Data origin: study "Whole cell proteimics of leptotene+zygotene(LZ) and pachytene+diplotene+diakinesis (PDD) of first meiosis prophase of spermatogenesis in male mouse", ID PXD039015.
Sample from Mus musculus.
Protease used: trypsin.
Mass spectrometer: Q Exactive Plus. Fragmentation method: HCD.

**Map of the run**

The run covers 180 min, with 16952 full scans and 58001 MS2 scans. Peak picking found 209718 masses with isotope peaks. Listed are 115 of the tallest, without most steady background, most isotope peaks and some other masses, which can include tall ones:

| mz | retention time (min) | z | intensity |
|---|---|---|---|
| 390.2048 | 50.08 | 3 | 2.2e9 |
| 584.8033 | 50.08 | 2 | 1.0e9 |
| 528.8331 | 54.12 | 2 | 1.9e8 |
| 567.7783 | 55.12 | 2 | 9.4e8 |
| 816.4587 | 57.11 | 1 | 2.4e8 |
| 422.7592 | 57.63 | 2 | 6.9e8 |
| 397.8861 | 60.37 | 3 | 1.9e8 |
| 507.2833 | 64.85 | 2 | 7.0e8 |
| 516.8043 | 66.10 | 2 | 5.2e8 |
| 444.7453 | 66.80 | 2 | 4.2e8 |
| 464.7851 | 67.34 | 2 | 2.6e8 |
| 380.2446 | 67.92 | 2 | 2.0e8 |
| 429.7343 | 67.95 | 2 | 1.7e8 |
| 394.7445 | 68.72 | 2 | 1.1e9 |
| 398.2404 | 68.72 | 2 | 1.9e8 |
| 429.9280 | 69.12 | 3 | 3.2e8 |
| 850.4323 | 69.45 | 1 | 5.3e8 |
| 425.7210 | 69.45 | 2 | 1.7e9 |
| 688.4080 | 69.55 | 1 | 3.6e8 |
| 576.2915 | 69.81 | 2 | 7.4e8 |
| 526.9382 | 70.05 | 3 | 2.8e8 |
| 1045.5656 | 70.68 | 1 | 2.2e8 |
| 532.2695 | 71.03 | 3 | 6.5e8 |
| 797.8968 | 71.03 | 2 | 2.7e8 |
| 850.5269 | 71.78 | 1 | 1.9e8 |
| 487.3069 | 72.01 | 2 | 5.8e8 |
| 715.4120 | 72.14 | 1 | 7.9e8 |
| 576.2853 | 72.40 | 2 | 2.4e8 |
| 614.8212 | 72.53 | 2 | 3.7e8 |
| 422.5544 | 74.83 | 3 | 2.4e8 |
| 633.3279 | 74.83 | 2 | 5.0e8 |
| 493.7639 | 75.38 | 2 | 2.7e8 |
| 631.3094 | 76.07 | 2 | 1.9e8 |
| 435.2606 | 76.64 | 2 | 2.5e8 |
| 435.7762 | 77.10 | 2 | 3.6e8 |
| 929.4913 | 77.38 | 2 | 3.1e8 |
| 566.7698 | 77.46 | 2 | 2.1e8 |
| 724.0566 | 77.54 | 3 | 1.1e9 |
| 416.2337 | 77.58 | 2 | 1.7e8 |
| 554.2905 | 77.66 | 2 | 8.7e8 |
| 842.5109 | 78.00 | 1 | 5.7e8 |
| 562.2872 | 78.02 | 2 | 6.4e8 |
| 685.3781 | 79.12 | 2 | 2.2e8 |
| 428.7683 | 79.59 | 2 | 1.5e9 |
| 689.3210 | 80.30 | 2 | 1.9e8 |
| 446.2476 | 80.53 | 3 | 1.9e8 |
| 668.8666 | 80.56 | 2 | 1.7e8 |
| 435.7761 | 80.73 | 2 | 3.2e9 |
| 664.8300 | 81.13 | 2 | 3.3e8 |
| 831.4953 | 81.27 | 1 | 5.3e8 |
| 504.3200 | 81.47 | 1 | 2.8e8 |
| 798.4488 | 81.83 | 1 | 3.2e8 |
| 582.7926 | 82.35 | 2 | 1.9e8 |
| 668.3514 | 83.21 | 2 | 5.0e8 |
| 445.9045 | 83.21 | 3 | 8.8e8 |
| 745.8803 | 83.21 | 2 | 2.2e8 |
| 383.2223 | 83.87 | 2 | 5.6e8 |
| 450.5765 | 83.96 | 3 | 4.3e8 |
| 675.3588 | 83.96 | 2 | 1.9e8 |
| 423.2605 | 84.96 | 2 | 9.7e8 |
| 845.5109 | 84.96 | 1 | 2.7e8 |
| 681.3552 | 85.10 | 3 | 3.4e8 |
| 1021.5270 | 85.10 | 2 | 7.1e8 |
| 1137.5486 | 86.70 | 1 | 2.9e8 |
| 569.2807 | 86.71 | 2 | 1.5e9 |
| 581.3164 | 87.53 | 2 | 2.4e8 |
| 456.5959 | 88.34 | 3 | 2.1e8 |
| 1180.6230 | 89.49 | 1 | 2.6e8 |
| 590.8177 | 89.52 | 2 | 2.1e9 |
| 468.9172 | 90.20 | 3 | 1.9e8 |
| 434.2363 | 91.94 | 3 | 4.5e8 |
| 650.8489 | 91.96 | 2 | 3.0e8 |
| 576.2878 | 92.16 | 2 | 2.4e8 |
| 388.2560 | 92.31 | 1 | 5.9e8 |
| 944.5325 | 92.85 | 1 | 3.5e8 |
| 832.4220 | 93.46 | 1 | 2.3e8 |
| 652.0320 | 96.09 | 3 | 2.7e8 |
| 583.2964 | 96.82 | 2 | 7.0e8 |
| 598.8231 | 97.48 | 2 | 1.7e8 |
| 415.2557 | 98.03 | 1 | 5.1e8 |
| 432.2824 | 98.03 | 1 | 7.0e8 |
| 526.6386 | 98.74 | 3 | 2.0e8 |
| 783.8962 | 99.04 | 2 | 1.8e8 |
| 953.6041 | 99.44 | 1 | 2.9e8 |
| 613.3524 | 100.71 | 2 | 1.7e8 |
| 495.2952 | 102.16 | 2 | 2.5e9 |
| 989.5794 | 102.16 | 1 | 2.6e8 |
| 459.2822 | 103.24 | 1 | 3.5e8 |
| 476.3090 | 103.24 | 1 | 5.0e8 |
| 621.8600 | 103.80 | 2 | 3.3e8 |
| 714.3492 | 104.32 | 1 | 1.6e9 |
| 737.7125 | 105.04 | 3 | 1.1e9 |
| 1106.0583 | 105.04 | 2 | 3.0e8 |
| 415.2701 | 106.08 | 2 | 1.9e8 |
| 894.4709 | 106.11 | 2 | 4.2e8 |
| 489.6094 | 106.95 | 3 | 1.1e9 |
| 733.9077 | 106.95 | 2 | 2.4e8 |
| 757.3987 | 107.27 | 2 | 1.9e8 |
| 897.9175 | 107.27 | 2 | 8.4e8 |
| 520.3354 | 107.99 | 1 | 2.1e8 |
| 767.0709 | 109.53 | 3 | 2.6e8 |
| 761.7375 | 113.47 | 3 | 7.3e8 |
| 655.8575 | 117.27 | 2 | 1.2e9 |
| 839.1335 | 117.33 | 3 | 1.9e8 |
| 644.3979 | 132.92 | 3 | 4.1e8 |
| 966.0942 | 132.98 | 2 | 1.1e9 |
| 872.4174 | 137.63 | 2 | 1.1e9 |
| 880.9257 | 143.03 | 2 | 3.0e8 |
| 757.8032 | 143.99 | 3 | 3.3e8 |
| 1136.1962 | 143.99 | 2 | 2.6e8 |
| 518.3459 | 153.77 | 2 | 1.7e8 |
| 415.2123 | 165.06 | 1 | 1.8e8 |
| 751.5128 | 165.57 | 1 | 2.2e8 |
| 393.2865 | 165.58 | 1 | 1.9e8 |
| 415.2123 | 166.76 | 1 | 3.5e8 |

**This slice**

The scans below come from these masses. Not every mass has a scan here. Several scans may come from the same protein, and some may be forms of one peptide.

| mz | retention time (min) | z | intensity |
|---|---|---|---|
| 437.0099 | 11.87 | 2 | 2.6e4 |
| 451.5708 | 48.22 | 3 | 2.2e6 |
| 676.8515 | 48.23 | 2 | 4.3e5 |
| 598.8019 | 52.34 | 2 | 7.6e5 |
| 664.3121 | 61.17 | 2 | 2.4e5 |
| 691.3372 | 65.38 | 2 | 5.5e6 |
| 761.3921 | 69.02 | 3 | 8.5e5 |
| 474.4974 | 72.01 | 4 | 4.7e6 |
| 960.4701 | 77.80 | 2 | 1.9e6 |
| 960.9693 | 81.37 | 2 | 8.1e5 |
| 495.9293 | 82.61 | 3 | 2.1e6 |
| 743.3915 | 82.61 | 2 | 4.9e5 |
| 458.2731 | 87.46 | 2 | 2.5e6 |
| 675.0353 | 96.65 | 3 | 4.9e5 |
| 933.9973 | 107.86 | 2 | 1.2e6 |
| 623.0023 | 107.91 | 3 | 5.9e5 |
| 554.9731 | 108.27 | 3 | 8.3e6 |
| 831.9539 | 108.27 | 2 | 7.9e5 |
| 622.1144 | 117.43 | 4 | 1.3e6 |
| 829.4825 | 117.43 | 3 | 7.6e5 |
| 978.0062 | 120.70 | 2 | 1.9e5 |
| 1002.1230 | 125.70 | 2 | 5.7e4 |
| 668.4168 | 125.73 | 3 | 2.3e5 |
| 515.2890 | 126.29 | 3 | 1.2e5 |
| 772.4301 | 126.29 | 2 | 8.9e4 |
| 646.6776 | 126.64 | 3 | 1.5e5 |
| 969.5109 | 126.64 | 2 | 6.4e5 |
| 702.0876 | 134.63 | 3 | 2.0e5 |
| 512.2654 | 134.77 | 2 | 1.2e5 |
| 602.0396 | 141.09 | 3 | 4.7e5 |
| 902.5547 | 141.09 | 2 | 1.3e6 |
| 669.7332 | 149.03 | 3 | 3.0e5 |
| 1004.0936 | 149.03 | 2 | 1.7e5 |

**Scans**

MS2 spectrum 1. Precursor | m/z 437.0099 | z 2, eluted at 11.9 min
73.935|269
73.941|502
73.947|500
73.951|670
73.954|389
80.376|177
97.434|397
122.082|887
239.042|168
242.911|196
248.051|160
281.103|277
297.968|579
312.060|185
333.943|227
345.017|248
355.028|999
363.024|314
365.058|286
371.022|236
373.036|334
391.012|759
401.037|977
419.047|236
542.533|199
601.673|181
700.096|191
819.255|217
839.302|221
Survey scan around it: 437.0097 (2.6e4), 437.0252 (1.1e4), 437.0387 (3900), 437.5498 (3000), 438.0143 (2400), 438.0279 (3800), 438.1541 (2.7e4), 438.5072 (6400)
Ions assigned: no ion series assigned
Proposed peptide: no reliable match

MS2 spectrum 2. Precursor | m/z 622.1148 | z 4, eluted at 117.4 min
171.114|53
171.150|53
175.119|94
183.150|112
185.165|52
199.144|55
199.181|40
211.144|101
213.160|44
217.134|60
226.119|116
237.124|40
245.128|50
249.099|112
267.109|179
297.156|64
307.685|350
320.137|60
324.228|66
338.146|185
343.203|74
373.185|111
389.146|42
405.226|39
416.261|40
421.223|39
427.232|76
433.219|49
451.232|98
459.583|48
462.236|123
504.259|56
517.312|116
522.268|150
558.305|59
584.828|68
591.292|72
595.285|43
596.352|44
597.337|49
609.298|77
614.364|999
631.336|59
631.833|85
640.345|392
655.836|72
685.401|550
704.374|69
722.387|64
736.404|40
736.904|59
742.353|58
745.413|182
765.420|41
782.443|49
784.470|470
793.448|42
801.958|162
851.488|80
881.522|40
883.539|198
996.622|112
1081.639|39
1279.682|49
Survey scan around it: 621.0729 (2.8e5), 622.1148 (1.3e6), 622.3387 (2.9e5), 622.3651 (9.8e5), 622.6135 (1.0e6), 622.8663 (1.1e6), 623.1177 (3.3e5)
Ions assigned: y1 +R at 175.119; y3 +QL at 416.261; y4 +T at 517.312; y5 +P at 614.364; y5^2 at 307.685; y6 +A at 685.401; y6^2 at 343.203; y7 +V at 784.470; y8 +V at 883.539; y9 +L at 996.622; b2 +EH at 267.109; b3 +A at 338.146; b4 +L at 451.232; b4^2 at 226.119; b5 +A at 522.268; b6 +S at 609.298; b7 +L at 722.387; b12 at 1279.682; b12^2 at 640.345; b12^3 at 427.232; b13^3 +P at 459.583; b14^2 +L at 745.413; b15^2 +L at 801.958; b16^2 +V at 851.488; y5-H2O at 596.352; y5-NH3 at 597.337; b2-H2O at 249.099; b3-H2O at 320.137; b4-H2O at 433.219; b5-H2O at 504.259; b6-H2O at 591.292; b7-H2O at 704.374; b12-H2O^2 at 631.336; b12-NH3^2 at 631.833; b14-H2O^2 at 736.404; b14-NH3^2 at 736.904; b15-NH3^2 at 793.448; internal LG at 171.114; internal VV-CO at 171.150; internal PL-CO at 183.150; internal LV-CO at 185.165; internal VV at 199.144; internal PL at 211.144; internal LV at 213.160; internal PF-CO at 217.134; internal PF at 245.128; internal PLL at 324.228; internal PFQ at 373.185
Proposed peptide: EHALASLGKPFQPLLVVAPTQLR
Est. probability: 0.99

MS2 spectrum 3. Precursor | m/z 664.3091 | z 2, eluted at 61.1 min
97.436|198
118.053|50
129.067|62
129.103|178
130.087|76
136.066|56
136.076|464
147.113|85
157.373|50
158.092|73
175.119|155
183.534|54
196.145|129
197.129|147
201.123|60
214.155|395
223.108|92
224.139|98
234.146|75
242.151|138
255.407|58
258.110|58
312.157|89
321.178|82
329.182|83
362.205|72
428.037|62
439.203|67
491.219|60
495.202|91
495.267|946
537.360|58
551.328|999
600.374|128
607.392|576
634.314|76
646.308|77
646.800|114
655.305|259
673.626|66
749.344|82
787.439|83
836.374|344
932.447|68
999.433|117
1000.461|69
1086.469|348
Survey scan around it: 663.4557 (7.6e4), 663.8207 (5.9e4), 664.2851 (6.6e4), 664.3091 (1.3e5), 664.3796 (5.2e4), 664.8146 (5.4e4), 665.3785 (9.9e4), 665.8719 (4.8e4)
Ions assigned: y1 +K at 147.113; y2 +S at 234.146; y3 +S at 321.178; y6 +NQA at 634.314; y7 +D at 749.344; y8 +S at 836.374; y9 +Y at 999.433; y10 +S at 1086.469; b2 +QL at 242.151; b3 +S at 329.182; y1-H2O at 129.103; y1-NH3 at 130.087; y9-H2O^2 at 491.219; b2-H2O at 224.139; b3-NH3 at 312.157; a2 at 214.155; precursor-H2O^2 at 655.305; immonium Y at 136.076
Proposed peptide: QLSYSDNQASSK
Est. probability: 0.90

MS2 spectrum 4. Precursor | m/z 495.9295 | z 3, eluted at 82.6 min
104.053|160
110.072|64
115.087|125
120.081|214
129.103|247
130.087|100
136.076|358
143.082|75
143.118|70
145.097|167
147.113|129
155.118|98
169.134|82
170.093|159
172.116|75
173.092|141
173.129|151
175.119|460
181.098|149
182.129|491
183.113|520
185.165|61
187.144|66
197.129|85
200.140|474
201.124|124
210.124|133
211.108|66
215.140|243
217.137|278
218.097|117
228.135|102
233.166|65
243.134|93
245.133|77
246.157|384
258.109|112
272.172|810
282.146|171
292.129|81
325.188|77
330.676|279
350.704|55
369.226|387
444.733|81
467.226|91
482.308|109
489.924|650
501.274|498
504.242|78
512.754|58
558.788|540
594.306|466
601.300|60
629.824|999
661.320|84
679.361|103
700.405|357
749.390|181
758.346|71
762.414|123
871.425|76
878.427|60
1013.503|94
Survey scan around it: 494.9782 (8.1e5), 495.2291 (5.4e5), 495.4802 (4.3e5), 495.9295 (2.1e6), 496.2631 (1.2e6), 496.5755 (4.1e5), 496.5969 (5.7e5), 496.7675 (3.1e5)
Ions assigned: y1 +R at 175.119; y2 +A at 246.157; y4 +EE at 504.242; y5^2 +R at 330.676; y7^2 +LD at 444.733; y8^2 +L at 501.274; y9^2 +D at 558.788; y10^2 +A at 594.306; y11^2 +A at 629.824; y12^2 +V at 679.361; b2 +QV at 228.135; y6-NH3 at 758.346; y7-NH3 at 871.425; b2-H2O at 210.124; b2-NH3 at 211.108; b3-NH3 at 282.146; b5-H2O at 467.226; a2 at 200.140; precursor-H2O^3 at 489.924; internal AA-CO at 115.087; internal AA at 143.082; internal AAD at 258.109
Proposed peptide: QVAADLLDREEAR
Est. probability: 0.99

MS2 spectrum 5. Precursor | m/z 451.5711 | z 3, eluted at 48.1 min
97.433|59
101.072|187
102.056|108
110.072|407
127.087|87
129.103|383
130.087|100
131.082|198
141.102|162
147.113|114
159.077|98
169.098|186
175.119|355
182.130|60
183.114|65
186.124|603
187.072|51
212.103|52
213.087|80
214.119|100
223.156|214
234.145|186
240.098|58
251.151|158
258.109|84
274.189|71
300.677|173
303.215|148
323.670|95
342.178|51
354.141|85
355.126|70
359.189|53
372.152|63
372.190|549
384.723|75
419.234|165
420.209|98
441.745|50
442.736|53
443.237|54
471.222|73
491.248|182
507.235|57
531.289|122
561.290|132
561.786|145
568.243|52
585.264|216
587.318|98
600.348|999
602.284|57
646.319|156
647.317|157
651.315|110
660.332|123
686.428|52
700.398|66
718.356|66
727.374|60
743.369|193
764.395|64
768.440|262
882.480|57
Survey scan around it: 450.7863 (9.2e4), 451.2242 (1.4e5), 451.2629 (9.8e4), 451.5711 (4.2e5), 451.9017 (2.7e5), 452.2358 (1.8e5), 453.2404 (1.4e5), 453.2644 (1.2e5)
Ions assigned: y1 +R at 175.119; y2 +K at 303.215; y5 +PAE at 600.348; y5^2 at 300.677; y7 +PA at 768.440; y7^2 at 384.723; y8 +N at 882.480; y8^2 at 441.745; b2 +NV at 214.119; b3 +Q at 342.178; b4 +E at 471.222; b5 +N at 585.264; y10-H2O^2 at 561.290; y10-NH3^2 at 561.786; b5-NH3 at 568.243; a2 at 186.124; internal QEN-H2O at 354.141; internal QEN at 372.152; immonium Q at 101.072; immonium E at 102.056
Proposed peptide: NVQENPAPAEKR
Est. probability: 0.99

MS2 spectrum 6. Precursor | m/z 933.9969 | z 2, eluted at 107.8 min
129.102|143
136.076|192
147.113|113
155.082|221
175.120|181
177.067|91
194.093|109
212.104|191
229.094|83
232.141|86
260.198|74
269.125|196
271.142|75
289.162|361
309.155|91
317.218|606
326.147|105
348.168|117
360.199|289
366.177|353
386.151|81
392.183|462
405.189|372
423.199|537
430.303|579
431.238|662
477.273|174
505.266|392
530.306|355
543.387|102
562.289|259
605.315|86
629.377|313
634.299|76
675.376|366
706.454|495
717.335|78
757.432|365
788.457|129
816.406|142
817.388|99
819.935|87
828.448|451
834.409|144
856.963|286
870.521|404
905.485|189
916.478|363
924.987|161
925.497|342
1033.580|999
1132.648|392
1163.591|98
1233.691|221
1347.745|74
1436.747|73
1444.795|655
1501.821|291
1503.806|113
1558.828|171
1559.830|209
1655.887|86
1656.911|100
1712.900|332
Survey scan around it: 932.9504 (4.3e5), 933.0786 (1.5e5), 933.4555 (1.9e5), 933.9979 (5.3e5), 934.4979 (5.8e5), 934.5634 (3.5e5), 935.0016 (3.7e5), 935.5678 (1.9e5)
Ions assigned: y1 +R at 175.120; y2 +G at 232.141; y3 +G at 289.162; y4 +A at 360.199; y5 +A at 431.238; y6 +V at 530.306; y7 +V at 629.377; y8 +Q at 757.432; y9 +L at 870.521; y10 +Y at 1033.580; y11 +V at 1132.648; y12 +T at 1233.691; y13 +N at 1347.745; y14 +P at 1444.795; y15 +G at 1501.821; y16 +G at 1558.828; y17 +P at 1655.887; y17^2 at 828.448; y18 +G at 1712.900; y18^2 at 856.963; y19^2 +P at 905.485; b2 +GP at 155.082; b3 +G at 212.104; b4 +P at 309.155; b5 +G at 366.177; b6 +G at 423.199; b8 +PN at 634.299; b10 +TV at 834.409; b15 at 1436.747; y17-NH3^2 at 819.935; b3-H2O at 194.093; b5-H2O at 348.168; b6-H2O at 405.189; b9-H2O at 717.335; b10-H2O at 816.406; b10-NH3 at 817.388; precursor-H2O^2 at 924.987; precursor-NH3^2 at 925.497; internal GPN at 269.125; internal GGPN at 326.147; internal TVYL at 477.273; immonium Y at 136.076; y16 isotope at 1559.830
Proposed peptide: GPGPGGPNTVYLQVVAAGGR
Est. probability: 0.99

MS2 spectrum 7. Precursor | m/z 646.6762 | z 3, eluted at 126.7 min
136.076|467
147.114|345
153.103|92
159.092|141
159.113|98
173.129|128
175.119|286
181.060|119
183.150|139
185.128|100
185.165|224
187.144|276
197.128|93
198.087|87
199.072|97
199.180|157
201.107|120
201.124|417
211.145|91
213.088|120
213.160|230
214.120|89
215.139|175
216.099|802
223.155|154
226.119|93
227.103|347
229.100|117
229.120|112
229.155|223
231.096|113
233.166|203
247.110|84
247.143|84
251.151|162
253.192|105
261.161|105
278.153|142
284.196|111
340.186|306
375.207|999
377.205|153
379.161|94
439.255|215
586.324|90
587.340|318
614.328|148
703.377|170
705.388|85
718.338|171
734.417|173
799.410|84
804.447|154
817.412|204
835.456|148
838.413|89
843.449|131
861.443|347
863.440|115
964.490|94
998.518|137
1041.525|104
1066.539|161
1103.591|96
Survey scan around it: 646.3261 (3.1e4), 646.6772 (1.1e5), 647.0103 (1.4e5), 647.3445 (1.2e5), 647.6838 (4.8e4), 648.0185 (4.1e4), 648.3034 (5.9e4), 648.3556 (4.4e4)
Ions assigned: y1 +K at 147.114; y2 +M at 278.153; y3 +P at 375.207; y7 at 703.377; y9 +GT at 861.443; b2 +SQ at 216.099; b3 +Y at 379.161; b6 +PEI at 718.338; b7 +V at 817.412; b8 +F at 964.490; y9-H2O at 843.449; y11-H2O at 1103.591; b2-H2O at 198.087; b2-NH3 at 199.072; b7-H2O at 799.410; internal PEI at 340.186; internal PEIV at 439.255; internal PEIVF at 586.324; immonium Y at 136.076
Proposed peptide: SQYPEIVFLGTGSAIPMK
Est. probability: 0.99

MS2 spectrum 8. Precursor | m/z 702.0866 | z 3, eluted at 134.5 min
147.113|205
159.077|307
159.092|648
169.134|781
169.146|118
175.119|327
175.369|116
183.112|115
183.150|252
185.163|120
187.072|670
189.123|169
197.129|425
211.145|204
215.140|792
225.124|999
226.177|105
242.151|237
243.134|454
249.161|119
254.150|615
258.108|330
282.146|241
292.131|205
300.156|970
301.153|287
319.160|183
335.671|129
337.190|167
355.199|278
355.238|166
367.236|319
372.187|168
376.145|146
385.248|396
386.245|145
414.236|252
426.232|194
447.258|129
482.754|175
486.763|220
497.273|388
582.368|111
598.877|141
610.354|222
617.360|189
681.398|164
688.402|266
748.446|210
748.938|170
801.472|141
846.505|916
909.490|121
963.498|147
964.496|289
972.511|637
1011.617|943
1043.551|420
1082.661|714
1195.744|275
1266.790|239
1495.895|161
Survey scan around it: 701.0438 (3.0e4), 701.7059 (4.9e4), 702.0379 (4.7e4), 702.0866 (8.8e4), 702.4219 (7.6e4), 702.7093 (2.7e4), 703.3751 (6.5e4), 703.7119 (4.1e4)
Ions assigned: y1 +K at 147.113; y3 +DG at 319.160; y4 +K at 447.258; y6 +AV at 617.360; y7 +A at 688.402; y8 +I at 801.472; y10 +PI at 1011.617; y11 +A at 1082.661; y12 +I at 1195.744; y13 +A at 1266.790; y16 +GTA at 1495.895; y16^2 at 748.446; y18^2 +PV at 846.505; b2 +EL at 243.134; b3 +G at 300.156; b10 at 909.490; y3-H2O at 301.153; b2-H2O at 225.124; b3-H2O at 282.146; a2 at 215.140; internal GT at 159.077; internal PV-CO at 169.134; internal LP-CO at 183.150; internal PV at 197.129; internal LP at 211.145; internal AAV at 242.151; internal PVG at 254.150; internal PVGT at 355.199; internal GLPV at 367.236; internal AVKD at 414.236; internal PVGTA at 426.232; internal PVGTAA at 497.273
Proposed peptide: ELGLPVGTAAIAPIIAAVKDGK
Est. probability: 0.99

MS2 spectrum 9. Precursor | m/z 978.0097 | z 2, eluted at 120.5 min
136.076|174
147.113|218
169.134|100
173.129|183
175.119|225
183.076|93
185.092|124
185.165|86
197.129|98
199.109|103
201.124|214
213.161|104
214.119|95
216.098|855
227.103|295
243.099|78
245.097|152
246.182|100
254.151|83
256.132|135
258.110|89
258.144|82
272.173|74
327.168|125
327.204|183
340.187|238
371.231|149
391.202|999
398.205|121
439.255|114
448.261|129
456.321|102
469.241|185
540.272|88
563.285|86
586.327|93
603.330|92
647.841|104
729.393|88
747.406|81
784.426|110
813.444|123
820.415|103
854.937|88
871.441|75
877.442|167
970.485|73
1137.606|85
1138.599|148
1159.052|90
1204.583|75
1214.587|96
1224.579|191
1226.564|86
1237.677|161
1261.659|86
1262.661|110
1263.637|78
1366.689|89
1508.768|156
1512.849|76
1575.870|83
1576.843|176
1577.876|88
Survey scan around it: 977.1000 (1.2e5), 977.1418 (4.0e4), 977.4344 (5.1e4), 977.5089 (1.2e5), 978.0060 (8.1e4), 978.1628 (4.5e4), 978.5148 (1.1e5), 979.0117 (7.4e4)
Ions assigned: y1 +K at 147.113; y3 +PM[+15.9949] at 391.202; y8 at 820.415; y9 +G at 877.442; y11 +FL at 1137.606; y15 at 1575.870; b2 +SQ at 216.098; y3-CH4SO at 327.204; y9-CH4SO at 813.444; internal PEI at 340.187; internal PEIV at 439.255; internal PEIVF at 586.327; immonium Y at 136.076; y11 isotope at 1138.599
Proposed peptide: SQYPEIVFLGTGSAIPM[+15.9949]K picked at isotope +1
Est. probability: 0.65
Also possible: something unlisted 0.35

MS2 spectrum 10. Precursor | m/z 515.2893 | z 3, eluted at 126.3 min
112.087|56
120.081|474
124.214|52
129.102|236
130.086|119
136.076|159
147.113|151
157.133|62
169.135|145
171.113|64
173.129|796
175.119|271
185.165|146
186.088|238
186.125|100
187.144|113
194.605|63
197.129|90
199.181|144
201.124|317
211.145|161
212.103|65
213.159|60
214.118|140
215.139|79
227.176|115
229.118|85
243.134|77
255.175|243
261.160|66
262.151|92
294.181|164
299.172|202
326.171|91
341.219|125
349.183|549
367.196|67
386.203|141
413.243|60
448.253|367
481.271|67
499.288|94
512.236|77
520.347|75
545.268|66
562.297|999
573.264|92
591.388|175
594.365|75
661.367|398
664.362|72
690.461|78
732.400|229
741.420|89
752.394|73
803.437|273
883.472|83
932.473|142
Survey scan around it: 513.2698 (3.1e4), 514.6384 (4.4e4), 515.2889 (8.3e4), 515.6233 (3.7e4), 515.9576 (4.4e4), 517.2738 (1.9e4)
Ions assigned: y1 +R at 175.119; y2 +S at 262.151; y3 +S at 349.183; y4 +V at 448.253; y5 +N at 562.297; y6 +V at 661.367; y7 +A at 732.400; y8 +A at 803.437; y9 +E at 932.473; b2 +SL at 201.124; b4 +GQ at 386.203; b5 +I at 499.288; b7 +LE at 741.420; y5-NH3 at 545.268; b6-H2O at 594.365; a2 at 173.129; internal LG at 171.113; internal GQ at 186.088; internal VN-CO at 186.125; internal IL-CO at 199.181; internal VN at 214.118; internal LE-CO at 215.139; internal IL at 227.176; internal LE at 243.134; internal LGQ at 299.172; immonium R-NH3 at 112.087
Proposed peptide: SLGQILEAAVNVSSR
Est. probability: 0.99

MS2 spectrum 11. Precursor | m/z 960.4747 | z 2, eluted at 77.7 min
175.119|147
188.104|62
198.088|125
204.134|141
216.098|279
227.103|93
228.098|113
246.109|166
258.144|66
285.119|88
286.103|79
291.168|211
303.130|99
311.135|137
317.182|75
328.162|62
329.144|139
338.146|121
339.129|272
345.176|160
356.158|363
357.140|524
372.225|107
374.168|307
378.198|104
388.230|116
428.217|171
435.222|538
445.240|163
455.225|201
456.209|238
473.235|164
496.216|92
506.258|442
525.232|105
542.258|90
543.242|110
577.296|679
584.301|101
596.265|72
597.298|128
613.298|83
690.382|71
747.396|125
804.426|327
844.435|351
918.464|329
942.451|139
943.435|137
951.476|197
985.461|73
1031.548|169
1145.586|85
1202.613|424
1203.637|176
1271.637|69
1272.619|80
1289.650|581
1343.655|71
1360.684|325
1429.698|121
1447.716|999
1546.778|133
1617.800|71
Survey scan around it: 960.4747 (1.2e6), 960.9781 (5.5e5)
Ions assigned: y2 +GK at 204.134; y3 +S at 291.168; y4 +S at 378.198; y5 +G at 435.222; y6 +A at 506.258; y7 +A at 577.296; y8 +I at 690.382; y9 +G at 747.396; y10 +G at 804.426; y11 +N at 918.464; y12 +L at 1031.548; y13 +N at 1145.586; y14 +G at 1202.613; y15 +S at 1289.650; y16 +A at 1360.684; y17 +S at 1447.716; y18 +V at 1546.778; b2 +QS at 216.098; b3 +S at 303.130; b4 +A at 374.168; b5 +V at 473.235; b15 at 1343.655; y15-H2O at 1271.637; y15-NH3 at 1272.619; y17-H2O at 1429.698; b2-H2O at 198.088; b3-H2O at 285.119; b3-NH3 at 286.103; b4-H2O at 356.158; b4-NH3 at 357.140; b5-H2O at 455.225; b5-NH3 at 456.209; b6-H2O at 542.258; b6-NH3 at 543.242; b7-H2O at 613.298; b11-NH3 at 985.461; a2 at 188.104; a5 at 445.240; precursor-H2O^2 at 951.476; internal SSA-H2O at 228.098; internal SSA at 246.109; internal SAV at 258.144; internal SSAV at 345.176
Proposed peptide: QSSAVSASGNLNGGIAAGSSGK
Est. probability: 0.99

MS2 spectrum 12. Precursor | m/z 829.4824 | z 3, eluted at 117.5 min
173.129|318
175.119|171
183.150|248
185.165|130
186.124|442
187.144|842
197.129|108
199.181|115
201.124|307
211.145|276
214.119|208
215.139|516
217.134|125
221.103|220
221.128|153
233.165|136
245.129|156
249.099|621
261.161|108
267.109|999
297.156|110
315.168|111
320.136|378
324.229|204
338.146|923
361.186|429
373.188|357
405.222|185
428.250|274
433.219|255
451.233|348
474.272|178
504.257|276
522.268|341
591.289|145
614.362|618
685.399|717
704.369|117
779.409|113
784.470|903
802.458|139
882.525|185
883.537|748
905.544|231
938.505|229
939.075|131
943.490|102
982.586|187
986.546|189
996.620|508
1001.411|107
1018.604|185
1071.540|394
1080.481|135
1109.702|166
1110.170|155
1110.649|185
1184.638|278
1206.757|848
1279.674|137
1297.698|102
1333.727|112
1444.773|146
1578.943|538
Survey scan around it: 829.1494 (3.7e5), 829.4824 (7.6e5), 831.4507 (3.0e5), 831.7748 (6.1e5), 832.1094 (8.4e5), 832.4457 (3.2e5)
Ions assigned: y1 +R at 175.119; y5 at 614.362; y6 +A at 685.399; y7 +V at 784.470; y8 +V at 883.537; y9 +L at 996.620; y10 +L at 1109.702; y11 +P at 1206.757; y14 +PFQ at 1578.943; y16^2 +GK at 882.525; y17^2 +L at 939.075; y18^2 +S at 982.586; y21^2 +ALA at 1110.170; b2 +EH at 267.109; b3 +A at 338.146; b4 +L at 451.233; b5 +A at 522.268; b8 +SLG at 779.409; b12 at 1279.674; b2-H2O at 249.099; b3-H2O at 320.136; b4-H2O at 433.219; b5-H2O at 504.257; b6-H2O at 591.289; b7-H2O at 704.369; b10-H2O at 986.546; internal SL-CO at 173.129; internal PL-CO at 183.150; internal GK at 186.124; internal SL at 201.124; internal PL at 211.145; internal PF-CO at 217.134; internal PF at 245.129; internal PLL at 324.229; internal PFQ at 373.188
Proposed peptide: EHALASLGKPFQPLLVVAPTQLR picked at isotope +1
Est. probability: 0.99

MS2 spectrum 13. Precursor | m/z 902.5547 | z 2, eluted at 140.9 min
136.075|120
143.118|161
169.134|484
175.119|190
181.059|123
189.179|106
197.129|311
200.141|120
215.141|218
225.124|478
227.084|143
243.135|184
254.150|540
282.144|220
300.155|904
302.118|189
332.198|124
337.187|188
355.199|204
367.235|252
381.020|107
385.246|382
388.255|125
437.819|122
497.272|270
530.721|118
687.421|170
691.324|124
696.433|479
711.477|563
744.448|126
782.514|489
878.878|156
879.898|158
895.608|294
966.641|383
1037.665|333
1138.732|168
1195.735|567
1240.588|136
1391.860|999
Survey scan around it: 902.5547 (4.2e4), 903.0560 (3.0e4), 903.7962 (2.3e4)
Against scan 8, this peptide measures about 300.14 Da lighter. Recurring here: scan 8's b2 and b3. Shifted by that mass: that scan's y7 to 388.255 (y4 here), y10 to 711.477 (y7 here), y11 to 782.514 (y8 here), y12 to 895.608 (y9 here), y13 to 966.641 (y10 here).
Ions assigned: y4 at 388.255; y7 +PII at 711.477; y8 +A at 782.514; y9 +I at 895.608; y10 +A at 966.641; y11 +A at 1037.665; y12 +T at 1138.732; y13 +G at 1195.735; y15 +PV at 1391.860; y15^2 at 696.433; b2 +EL at 243.135; b3 +G at 300.155; y15-H2O^2 at 687.421; b2-H2O at 225.124; b3-H2O at 282.144; a2 at 215.141; internal PV-CO at 169.134; internal PV at 197.129; internal PVG at 254.150; internal PVGT at 355.199; internal GLPV at 367.235; internal PVGTAA at 497.272
Proposed peptide: ELGLPVGTAAIAPIIAAVK
Est. probability: 0.99

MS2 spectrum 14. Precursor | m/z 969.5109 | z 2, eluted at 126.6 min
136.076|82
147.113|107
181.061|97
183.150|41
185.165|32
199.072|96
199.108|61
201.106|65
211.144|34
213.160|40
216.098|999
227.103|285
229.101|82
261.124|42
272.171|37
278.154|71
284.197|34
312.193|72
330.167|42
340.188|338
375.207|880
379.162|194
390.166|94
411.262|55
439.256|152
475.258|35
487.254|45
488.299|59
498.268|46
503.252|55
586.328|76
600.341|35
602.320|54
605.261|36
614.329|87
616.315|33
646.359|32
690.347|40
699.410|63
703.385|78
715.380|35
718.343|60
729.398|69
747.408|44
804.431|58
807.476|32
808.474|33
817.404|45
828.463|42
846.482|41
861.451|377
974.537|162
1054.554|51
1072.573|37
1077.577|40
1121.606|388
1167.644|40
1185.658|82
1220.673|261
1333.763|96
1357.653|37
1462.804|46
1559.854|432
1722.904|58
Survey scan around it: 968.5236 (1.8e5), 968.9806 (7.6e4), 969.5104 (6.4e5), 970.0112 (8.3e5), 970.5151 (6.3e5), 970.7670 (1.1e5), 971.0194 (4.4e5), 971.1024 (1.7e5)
Same neutral mass as scan 7, in a different charge state and at about the same time. Recurring here: scan 7's b3, b6, b7, y1, y2, y3, y7 and y9.
Ions assigned: y1 +K at 147.113; y2 +M at 278.154; y3 +P at 375.207; y6 +SAI at 646.359; y7 +G at 703.385; y8 +T at 804.431; y9 +G at 861.451; y10 +L at 974.537; y11 +F at 1121.606; y12 +V at 1220.673; y13 +I at 1333.763; y14 +E at 1462.804; y15 +P at 1559.854; y16 +Y at 1722.904; b2 +SQ at 216.098; b3 +Y at 379.162; b5 +PE at 605.261; b6 +I at 718.343; b7 +V at 817.404; y2-NH3 at 261.124; b2-NH3 at 199.072; a6 at 690.347; internal IP-CO at 183.150; internal IV-CO at 185.165; internal PE-CO at 199.108; internal PM-CO at 201.106; internal IP at 211.144; internal IV at 213.160; internal PE at 227.103; internal PM at 229.101; internal PEI at 340.188; internal YPE at 390.166; internal PEIV at 439.256; internal YPEI at 503.252; internal PEIVF at 586.328; internal PEIVFL at 699.410; immonium Y at 136.076
Proposed peptide: SQYPEIVFLGTGSAIPMK
Est. probability: 0.99

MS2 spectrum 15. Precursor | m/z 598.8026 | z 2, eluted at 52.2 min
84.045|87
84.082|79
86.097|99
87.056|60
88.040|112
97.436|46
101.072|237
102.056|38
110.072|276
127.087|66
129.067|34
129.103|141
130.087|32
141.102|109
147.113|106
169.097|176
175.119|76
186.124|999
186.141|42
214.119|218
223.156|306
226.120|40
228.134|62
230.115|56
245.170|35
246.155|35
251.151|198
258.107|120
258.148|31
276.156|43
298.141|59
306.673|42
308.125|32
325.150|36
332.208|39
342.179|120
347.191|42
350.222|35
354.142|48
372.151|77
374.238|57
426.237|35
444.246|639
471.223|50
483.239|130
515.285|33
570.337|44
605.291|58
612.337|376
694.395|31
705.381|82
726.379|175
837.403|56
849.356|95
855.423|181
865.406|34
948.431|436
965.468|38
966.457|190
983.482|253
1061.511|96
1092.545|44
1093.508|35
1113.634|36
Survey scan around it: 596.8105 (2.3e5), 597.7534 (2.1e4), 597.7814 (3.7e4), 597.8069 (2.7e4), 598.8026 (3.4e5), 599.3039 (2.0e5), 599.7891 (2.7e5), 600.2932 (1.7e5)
Relative to scan 5, this peptide measures about 156.10 Da lighter. Recurring here: that scan's b2, b3 and b4. Moved by the same mass, divided by the ion's charge: scan 5's y2 to 147.113 (y1 here), y5 to 444.246 (y4 here), y7 to 612.337 (y6 here), y7^2 to 306.673 (y6^2 here), y8 to 726.379 (y7 here).
Ions assigned: y1 +K at 147.113; y2 +E at 276.156; y3 +A at 347.191; y4 +P at 444.246; y5 +A at 515.285; y5^2 at 258.148; y6 +P at 612.337; y6^2 at 306.673; y7 +N at 726.379; y8 +E at 855.423; y9 +Q at 983.482; b2 +NV at 214.119; b3 +Q at 342.179; b4 +E at 471.223; y1-H2O at 129.103; y1-NH3 at 130.087; y4-H2O at 426.237; y9-H2O at 965.468; y9-NH3 at 966.457; y9-H2O^2 at 483.239; b3-NH3 at 325.150; a1 at 87.056; a2 at 186.124; internal PA-CO at 141.102; internal PA at 169.097; internal VQ at 228.134; internal QE-CO at 230.115; internal QE at 258.107; internal PAE at 298.141; internal QEN-H2O at 354.142; internal QEN at 372.151; immonium E-H2O at 84.045; immonium K-NH3 at 84.082; immonium Q at 101.072; immonium E at 102.056
Proposed peptide: NVQENPAPAEK
Est. probability: 0.99
Looks chimeric with: HIVEDTEEAR/2 at m/z 599.79, with y1 at 175.119; y2 at 246.155; b2 at 251.151; b3 at 350.222; y5 at 605.291; y7 at 849.356; y8 at 948.431; y9 at 1061.511

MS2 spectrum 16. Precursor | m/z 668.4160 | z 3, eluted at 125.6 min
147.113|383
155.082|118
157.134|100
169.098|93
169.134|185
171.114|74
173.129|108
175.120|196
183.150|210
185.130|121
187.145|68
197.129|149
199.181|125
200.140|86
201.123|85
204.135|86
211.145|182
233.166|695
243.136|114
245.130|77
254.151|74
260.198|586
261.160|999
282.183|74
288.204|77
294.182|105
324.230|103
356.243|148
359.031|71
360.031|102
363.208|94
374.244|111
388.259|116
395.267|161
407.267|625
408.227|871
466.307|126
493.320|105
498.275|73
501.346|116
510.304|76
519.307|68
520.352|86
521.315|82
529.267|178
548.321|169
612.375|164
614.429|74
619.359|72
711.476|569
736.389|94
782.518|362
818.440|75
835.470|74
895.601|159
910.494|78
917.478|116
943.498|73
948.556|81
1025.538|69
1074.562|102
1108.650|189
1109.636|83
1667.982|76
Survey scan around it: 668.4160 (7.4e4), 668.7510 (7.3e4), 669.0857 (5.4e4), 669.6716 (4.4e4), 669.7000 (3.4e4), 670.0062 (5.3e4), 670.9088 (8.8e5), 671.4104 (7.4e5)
Relative to scan 13, the neutral mass is about 199.13 Da heavier. Recurring here: that scan's y4, y7, y8 and y9.
Ions assigned: y1 +K at 147.113; y4 +AAV at 388.259; y5 +I at 501.346; y6 +I at 614.429; y7 +P at 711.476; y7^2 at 356.243; y8 +A at 782.518; y9 +I at 895.601; b2 +AK at 200.140; b6 at 612.375; b11^2 at 519.307; b12 +A at 1108.650; b10-H2O at 948.556; b11-H2O^2 at 510.304; internal PVG at 254.151; internal IAP at 282.183; internal PII at 324.230; internal IAPI at 395.267; internal PIIAA at 466.307
Proposed peptide: AKELGLPVGTAAIAPIIAAVK
Est. probability: 0.99

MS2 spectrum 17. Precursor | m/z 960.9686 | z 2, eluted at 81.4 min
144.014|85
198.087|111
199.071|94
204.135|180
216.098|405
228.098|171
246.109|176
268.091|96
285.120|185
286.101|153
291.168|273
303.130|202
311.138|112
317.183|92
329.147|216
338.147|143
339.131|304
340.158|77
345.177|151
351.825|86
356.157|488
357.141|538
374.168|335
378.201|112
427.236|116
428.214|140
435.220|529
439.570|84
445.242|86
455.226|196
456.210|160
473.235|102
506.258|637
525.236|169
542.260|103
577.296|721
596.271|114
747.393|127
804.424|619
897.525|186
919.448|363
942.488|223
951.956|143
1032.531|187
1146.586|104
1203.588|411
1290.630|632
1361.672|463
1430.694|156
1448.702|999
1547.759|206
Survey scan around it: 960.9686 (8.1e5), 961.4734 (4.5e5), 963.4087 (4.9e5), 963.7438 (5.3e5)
Relative to scan 11, the neutral mass is about 0.99 Da heavier. Shared peaks include scan 11's y2, y3, y4, y5, y6, y7, y9 and y10. Moved by the same mass: that scan's y11 to 919.448, y12 to 1032.531, y13 to 1146.586, y14 to 1203.588, y15 to 1290.630.
Ions assigned: y2 +GK at 204.135; y3 +S at 291.168; y4 +S at 378.201; y5 +G at 435.220; y6 +A at 506.258; y7 +A at 577.296; y9 +GI at 747.393; y10 +G at 804.424; y11 +N[+0.9840] at 919.448; y12 +L at 1032.531; y13 +N at 1146.586; y14 +G at 1203.588; y15 +S at 1290.630; y16 +A at 1361.672; y17 +S at 1448.702; y18 +V at 1547.759; b2 +QS at 216.098; b3 +S at 303.130; b4 +A at 374.168; b5 +V at 473.235; y17-H2O at 1430.694; b2-H2O at 198.087; b2-NH3 at 199.071; b3-H2O at 285.120; b3-NH3 at 286.101; b4-H2O at 356.157; b4-NH3 at 357.141; b5-H2O at 455.226; b5-NH3 at 456.210; b6-H2O at 542.260; a5 at 445.242; precursor-H2O^2 at 951.956; internal SSA-H2O at 228.098; internal SSA at 246.109; internal SSAV at 345.177
Proposed peptide: QSSAVSASGNLN[+0.9840]GGIAAGSSGK
Est. probability: 0.99

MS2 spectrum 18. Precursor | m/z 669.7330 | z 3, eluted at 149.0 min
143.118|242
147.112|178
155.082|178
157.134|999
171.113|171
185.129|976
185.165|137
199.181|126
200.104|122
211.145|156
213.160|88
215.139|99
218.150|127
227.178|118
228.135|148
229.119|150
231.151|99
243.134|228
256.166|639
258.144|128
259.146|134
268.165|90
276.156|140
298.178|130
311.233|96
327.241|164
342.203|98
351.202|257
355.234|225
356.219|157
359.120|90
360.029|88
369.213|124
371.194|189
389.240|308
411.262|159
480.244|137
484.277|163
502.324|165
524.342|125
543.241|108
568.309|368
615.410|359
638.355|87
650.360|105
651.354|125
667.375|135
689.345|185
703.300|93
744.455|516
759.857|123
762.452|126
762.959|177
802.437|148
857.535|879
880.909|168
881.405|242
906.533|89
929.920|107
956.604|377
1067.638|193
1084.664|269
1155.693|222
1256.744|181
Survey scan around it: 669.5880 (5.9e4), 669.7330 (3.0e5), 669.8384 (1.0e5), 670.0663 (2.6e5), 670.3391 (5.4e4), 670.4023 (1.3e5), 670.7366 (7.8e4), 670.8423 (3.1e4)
Ions assigned: y1 +K at 147.112; y2 +E at 276.156; y3 +L at 389.240; y4 +L at 502.324; y5 +L at 615.410; y6 +E at 744.455; y7 +L at 857.535; y8 +V at 956.604; y9 +Q at 1084.664; y10 +A at 1155.693; y11 +T at 1256.744; y14^2 +PGL at 762.452; b2 +AL at 185.129; b3 +A at 256.166; b4 +V at 355.234; b5 +E at 484.277; b7 +PG at 638.355; y2-H2O at 258.144; y9-NH3 at 1067.638; a2 at 157.134; a4 at 327.241; internal AV-CO at 143.118; internal PG at 155.082; internal AV at 171.113; internal VL-CO at 185.165; internal LL-CO at 199.181; internal AQ at 200.104; internal VL at 213.160; internal LT at 215.139; internal LL at 227.178; internal QV at 228.135; internal VE at 229.119; internal LE at 243.134; internal PGL at 268.165; internal VLE at 342.203; internal LEL at 356.219; internal PGLT at 369.213; internal PGLTAQ at 568.309; y14^2 isotope at 762.959
Proposed peptide: ALAVEPGLTAQVLELLLEK
Est. probability: 0.99

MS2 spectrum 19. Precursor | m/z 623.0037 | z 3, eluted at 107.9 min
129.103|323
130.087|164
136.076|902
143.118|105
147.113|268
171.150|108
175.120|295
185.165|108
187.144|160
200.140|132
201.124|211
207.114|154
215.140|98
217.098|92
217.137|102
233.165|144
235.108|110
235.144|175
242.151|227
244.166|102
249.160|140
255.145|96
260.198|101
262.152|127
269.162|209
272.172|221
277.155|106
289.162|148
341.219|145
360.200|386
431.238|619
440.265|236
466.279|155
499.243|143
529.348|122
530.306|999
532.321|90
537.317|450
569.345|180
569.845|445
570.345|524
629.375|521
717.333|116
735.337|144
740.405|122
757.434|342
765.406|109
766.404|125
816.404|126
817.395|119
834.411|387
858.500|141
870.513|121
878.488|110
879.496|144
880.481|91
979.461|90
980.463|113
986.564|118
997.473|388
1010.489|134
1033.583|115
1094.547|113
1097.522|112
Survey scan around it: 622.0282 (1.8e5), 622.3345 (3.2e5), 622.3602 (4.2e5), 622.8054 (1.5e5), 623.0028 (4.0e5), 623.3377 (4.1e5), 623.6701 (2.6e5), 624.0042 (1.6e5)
The same neutral mass as scan 6, in a different charge state and at about the same time. Recurring here: scan 6's y3, y4, y5, y6, y7, y8, y9 and y10.
Ions assigned: y1 +R at 175.120; y3 +GG at 289.162; y4 +A at 360.200; y5 +A at 431.238; y6 +V at 530.306; y7 +V at 629.375; y8 +Q at 757.434; y9 +L at 870.513; y10 +Y at 1033.583; b9 at 735.337; b10 +V at 834.411; b11 +Y at 997.473; y8-NH3 at 740.405; b9-H2O at 717.333; b10-H2O at 816.404; b10-NH3 at 817.395; b11-H2O at 979.461; b11-NH3 at 980.463; internal TV at 201.124; internal LQ at 242.151; internal YL-CO at 249.160; internal YL at 277.155; internal LQV at 341.219; immonium Y at 136.076
Proposed peptide: GPGPGGPNTVYLQVVAAGGR
Est. probability: 0.99

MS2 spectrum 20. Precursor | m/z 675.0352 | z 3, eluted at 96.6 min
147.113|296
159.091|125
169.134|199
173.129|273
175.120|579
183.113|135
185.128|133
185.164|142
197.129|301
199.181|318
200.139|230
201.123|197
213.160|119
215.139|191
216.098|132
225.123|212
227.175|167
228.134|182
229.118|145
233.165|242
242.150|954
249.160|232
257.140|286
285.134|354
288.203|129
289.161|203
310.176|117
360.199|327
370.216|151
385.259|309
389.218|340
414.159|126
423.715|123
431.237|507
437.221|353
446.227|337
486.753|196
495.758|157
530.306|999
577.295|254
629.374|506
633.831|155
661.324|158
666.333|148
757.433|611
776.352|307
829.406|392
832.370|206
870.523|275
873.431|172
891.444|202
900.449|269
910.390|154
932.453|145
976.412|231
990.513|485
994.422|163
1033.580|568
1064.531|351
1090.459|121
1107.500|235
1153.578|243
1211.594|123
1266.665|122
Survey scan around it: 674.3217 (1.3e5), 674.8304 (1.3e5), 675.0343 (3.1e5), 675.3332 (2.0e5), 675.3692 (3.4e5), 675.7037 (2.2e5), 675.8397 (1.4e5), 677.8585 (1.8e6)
Compared with scan 19, this peptide measures about 156.09 Da heavier. Recurring here: scan 19's y3, y4, y5, y6, y7, y8, y9 and y10. Moved by the same mass: scan 19's b9 to 891.444 (b10 here), b10 to 990.513 (b11 here), b11 to 1153.578 (b12 here).
Ions assigned: y1 +R at 175.120; y3 +GG at 289.161; y4 +A at 360.199; y5 +A at 431.237; y6 +V at 530.306; y7 +V at 629.374; y8 +Q at 757.433; y9 +L at 870.523; y10 +Y at 1033.580; b10 at 891.444; b10^2 at 446.227; b11 +V at 990.513; b11^2 at 495.758; b12 +Y at 1153.578; b12^2 at 577.295; b13 +L at 1266.665; b13^2 at 633.831; y6-NH3^2 at 257.140; b10-H2O at 873.431; b10-H2O^2 at 437.221; b11-H2O^2 at 486.753; internal TV-CO at 173.129; internal TV-H2O at 183.113; internal QV-CO at 200.139; internal TV at 201.123; internal NT at 216.098; internal QV at 228.134; internal LQ at 242.150
Proposed peptide: RGPGPGGPNTVYLQVVAAGGR
Est. probability: 0.99

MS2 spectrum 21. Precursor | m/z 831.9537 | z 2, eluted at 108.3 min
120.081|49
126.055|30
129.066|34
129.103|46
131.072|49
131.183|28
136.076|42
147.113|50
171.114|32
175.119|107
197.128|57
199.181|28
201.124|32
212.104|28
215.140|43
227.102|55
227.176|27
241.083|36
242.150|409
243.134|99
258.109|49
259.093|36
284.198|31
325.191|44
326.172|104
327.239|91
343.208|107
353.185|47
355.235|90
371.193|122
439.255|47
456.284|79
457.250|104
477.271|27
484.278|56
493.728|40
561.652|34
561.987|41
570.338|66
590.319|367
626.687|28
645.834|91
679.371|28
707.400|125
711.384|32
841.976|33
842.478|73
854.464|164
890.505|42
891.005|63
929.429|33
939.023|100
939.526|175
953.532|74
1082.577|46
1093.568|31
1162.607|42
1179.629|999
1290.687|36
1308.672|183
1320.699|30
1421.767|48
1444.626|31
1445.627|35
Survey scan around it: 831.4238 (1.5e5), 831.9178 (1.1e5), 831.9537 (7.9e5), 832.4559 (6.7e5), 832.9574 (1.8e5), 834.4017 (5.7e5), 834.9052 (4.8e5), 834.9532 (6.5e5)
Ions assigned: y1 +R at 175.119; y3 +PA at 343.208; y4 +N at 457.250; y5 +L at 570.338; y6 +H at 707.400; y7 +F at 854.464; y8 +V at 953.532; y8^2 at 477.271; y9 +E at 1082.577; y10 +P at 1179.629; y10^2 at 590.319; y11 +E at 1308.672; y12 +L at 1421.767; y12^2 at 711.384; b2 +AG at 129.066; b3 +L at 242.150; b4 +L at 355.235; b5 +E at 484.278; b10 at 1093.568; b12 +LN at 1320.699; y10-NH3 at 1162.607; y11-H2O^2 at 645.834; a4 at 327.239; a5 at 456.284; internal GL at 171.114; internal LL-CO at 199.181; internal NP at 212.104; internal LE-CO at 215.140; internal EP at 227.102; internal LL at 227.176; internal LE at 243.134; internal GLL at 284.198; internal PEV at 326.172; immonium F at 120.081
Proposed peptide: AGLLEPEVFHLNPAR
Est. probability: 0.99

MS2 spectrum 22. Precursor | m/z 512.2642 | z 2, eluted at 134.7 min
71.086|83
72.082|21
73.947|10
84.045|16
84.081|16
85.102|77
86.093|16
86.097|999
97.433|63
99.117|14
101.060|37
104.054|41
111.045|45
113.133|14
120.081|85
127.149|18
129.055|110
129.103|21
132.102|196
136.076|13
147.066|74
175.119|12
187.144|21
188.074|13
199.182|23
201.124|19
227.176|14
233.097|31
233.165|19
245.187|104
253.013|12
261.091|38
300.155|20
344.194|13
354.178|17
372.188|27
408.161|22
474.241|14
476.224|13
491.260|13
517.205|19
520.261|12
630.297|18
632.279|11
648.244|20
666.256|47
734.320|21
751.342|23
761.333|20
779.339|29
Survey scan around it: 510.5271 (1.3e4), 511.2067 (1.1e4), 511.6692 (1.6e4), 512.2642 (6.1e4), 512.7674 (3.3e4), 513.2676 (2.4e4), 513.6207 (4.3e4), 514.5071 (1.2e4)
Ions assigned: y1 +L at 132.102; y2 +L at 245.187; b2 +ME at 261.091; b3 +F at 408.161; b7 at 666.256; b8 +L at 779.339; y2-H2O at 227.176; b7-H2O at 648.244; b8-H2O at 761.333; a2 at 233.097; a8 at 751.342; immonium E-H2O at 84.045; immonium L/I at 86.097; immonium M at 104.054; immonium F at 120.081
Proposed peptide: MEFSGGGLLL
Est. probability: 0.99

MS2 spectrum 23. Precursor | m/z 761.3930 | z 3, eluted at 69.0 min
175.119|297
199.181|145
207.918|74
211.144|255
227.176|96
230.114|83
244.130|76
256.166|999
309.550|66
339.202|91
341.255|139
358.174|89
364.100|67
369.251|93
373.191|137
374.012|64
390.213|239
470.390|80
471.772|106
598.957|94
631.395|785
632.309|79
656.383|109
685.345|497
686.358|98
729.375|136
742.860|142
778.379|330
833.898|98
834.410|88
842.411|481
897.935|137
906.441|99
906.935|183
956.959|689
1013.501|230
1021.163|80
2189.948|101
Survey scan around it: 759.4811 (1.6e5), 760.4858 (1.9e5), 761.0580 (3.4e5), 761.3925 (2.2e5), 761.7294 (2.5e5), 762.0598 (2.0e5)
Ions assigned: y1 +R at 175.119; y5 at 656.383; y11^2 at 685.345; y12^2 +D at 742.860; y13^2 +A at 778.379; y14^2 +Q at 842.411; y15^2 +Q at 906.441; y16^2 +T at 956.959; y17^2 +L at 1013.501; b3 +AAL at 256.166; b4 +L at 369.251; y14-NH3^2 at 833.898; a4 at 341.255; internal LL-CO at 199.181; internal LL at 227.176; internal TQ at 230.114; internal TQQ at 358.174; y15^2 isotope at 906.935
Proposed peptide: AALLTQQADSPEDREPQQKR picked at isotope +1
Est. probability: 0.90

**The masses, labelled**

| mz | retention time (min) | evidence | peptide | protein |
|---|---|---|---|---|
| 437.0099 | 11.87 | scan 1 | no label | - |
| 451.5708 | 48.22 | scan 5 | NVQENPAPAEKR | Elac2 |
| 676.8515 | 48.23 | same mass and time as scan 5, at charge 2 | NVQENPAPAEKR | Elac2 |
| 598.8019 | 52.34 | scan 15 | NVQENPAPAEK | Elac2 |
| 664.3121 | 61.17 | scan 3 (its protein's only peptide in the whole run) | QLSYSDNQASSK | Usp37 (rests on one peptide) |
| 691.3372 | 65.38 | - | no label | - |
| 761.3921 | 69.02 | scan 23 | AALLTQQADSPEDREPQQKR picked at isotope +1 | Elac2 |
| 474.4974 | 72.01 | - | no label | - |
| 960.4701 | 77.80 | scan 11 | QSSAVSASGNLNGGIAAGSSGK | Ash2l |
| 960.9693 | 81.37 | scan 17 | QSSAVSASGNLN[+0.9840]GGIAAGSSGK | Ash2l |
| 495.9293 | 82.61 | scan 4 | QVAADLLDREEAR | Fra10ac1 |
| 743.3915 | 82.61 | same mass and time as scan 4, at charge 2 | QVAADLLDREEAR | Fra10ac1 |
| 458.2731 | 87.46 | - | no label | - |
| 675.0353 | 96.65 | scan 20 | RGPGPGGPNTVYLQVVAAGGR | Elac2 |
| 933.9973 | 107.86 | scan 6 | GPGPGGPNTVYLQVVAAGGR | Elac2 |
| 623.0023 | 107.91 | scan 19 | GPGPGGPNTVYLQVVAAGGR | Elac2 |
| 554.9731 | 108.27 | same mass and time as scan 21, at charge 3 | AGLLEPEVFHLNPAR | Cpt2 |
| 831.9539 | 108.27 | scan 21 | AGLLEPEVFHLNPAR | Cpt2 |
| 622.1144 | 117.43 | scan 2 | EHALASLGKPFQPLLVVAPTQLR | Elac2 |
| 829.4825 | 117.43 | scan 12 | EHALASLGKPFQPLLVVAPTQLR picked at isotope +1 | Elac2 |
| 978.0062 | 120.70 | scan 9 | SQYPEIVFLGTGSAIPM[+15.9949]K picked at isotope +1 (uncertain) | Elac2, if the peptide is right |
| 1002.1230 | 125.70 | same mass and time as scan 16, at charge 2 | AKELGLPVGTAAIAPIIAAVK | Elac2 |
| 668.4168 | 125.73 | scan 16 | AKELGLPVGTAAIAPIIAAVK | Elac2 |
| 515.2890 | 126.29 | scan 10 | SLGQILEAAVNVSSR | Mroh1 |
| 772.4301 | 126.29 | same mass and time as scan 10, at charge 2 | SLGQILEAAVNVSSR | Mroh1 |
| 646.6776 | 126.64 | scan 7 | SQYPEIVFLGTGSAIPMK | Elac2 |
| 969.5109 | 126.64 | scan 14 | SQYPEIVFLGTGSAIPMK | Elac2 |
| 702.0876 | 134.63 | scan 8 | ELGLPVGTAAIAPIIAAVKDGK | Elac2 |
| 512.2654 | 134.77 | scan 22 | MEFSGGGLLL | Emc4 |
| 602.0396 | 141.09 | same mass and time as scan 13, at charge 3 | ELGLPVGTAAIAPIIAAVK | Elac2 |
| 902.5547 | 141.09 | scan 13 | ELGLPVGTAAIAPIIAAVK | Elac2 |
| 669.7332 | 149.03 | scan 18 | ALAVEPGLTAQVLELLLEK | Mroh1 |
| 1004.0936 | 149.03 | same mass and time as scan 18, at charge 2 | ALAVEPGLTAQVLELLLEK | Mroh1 |

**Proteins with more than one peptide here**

- Scans 2, 5, 6, 7, 8, 12, 13, 14, 15, 16, 19, 20 and 23: 10 peptides of Zinc phosphodiesterase ELAC protein 2 (Elac2, Q80Y81). These scans cover residues 40-60, 255-278, 462-491, 559-581 and 788-807 of its 831 residues. Scan 9 may belong here too.
- Scans 10 and 18: 2 peptides of Maestro heat-like repeat-containing protein family member 1 (Mroh1, E0CZ22). These scans cover residues 286-300 and 1150-1168 of its 1640 residues.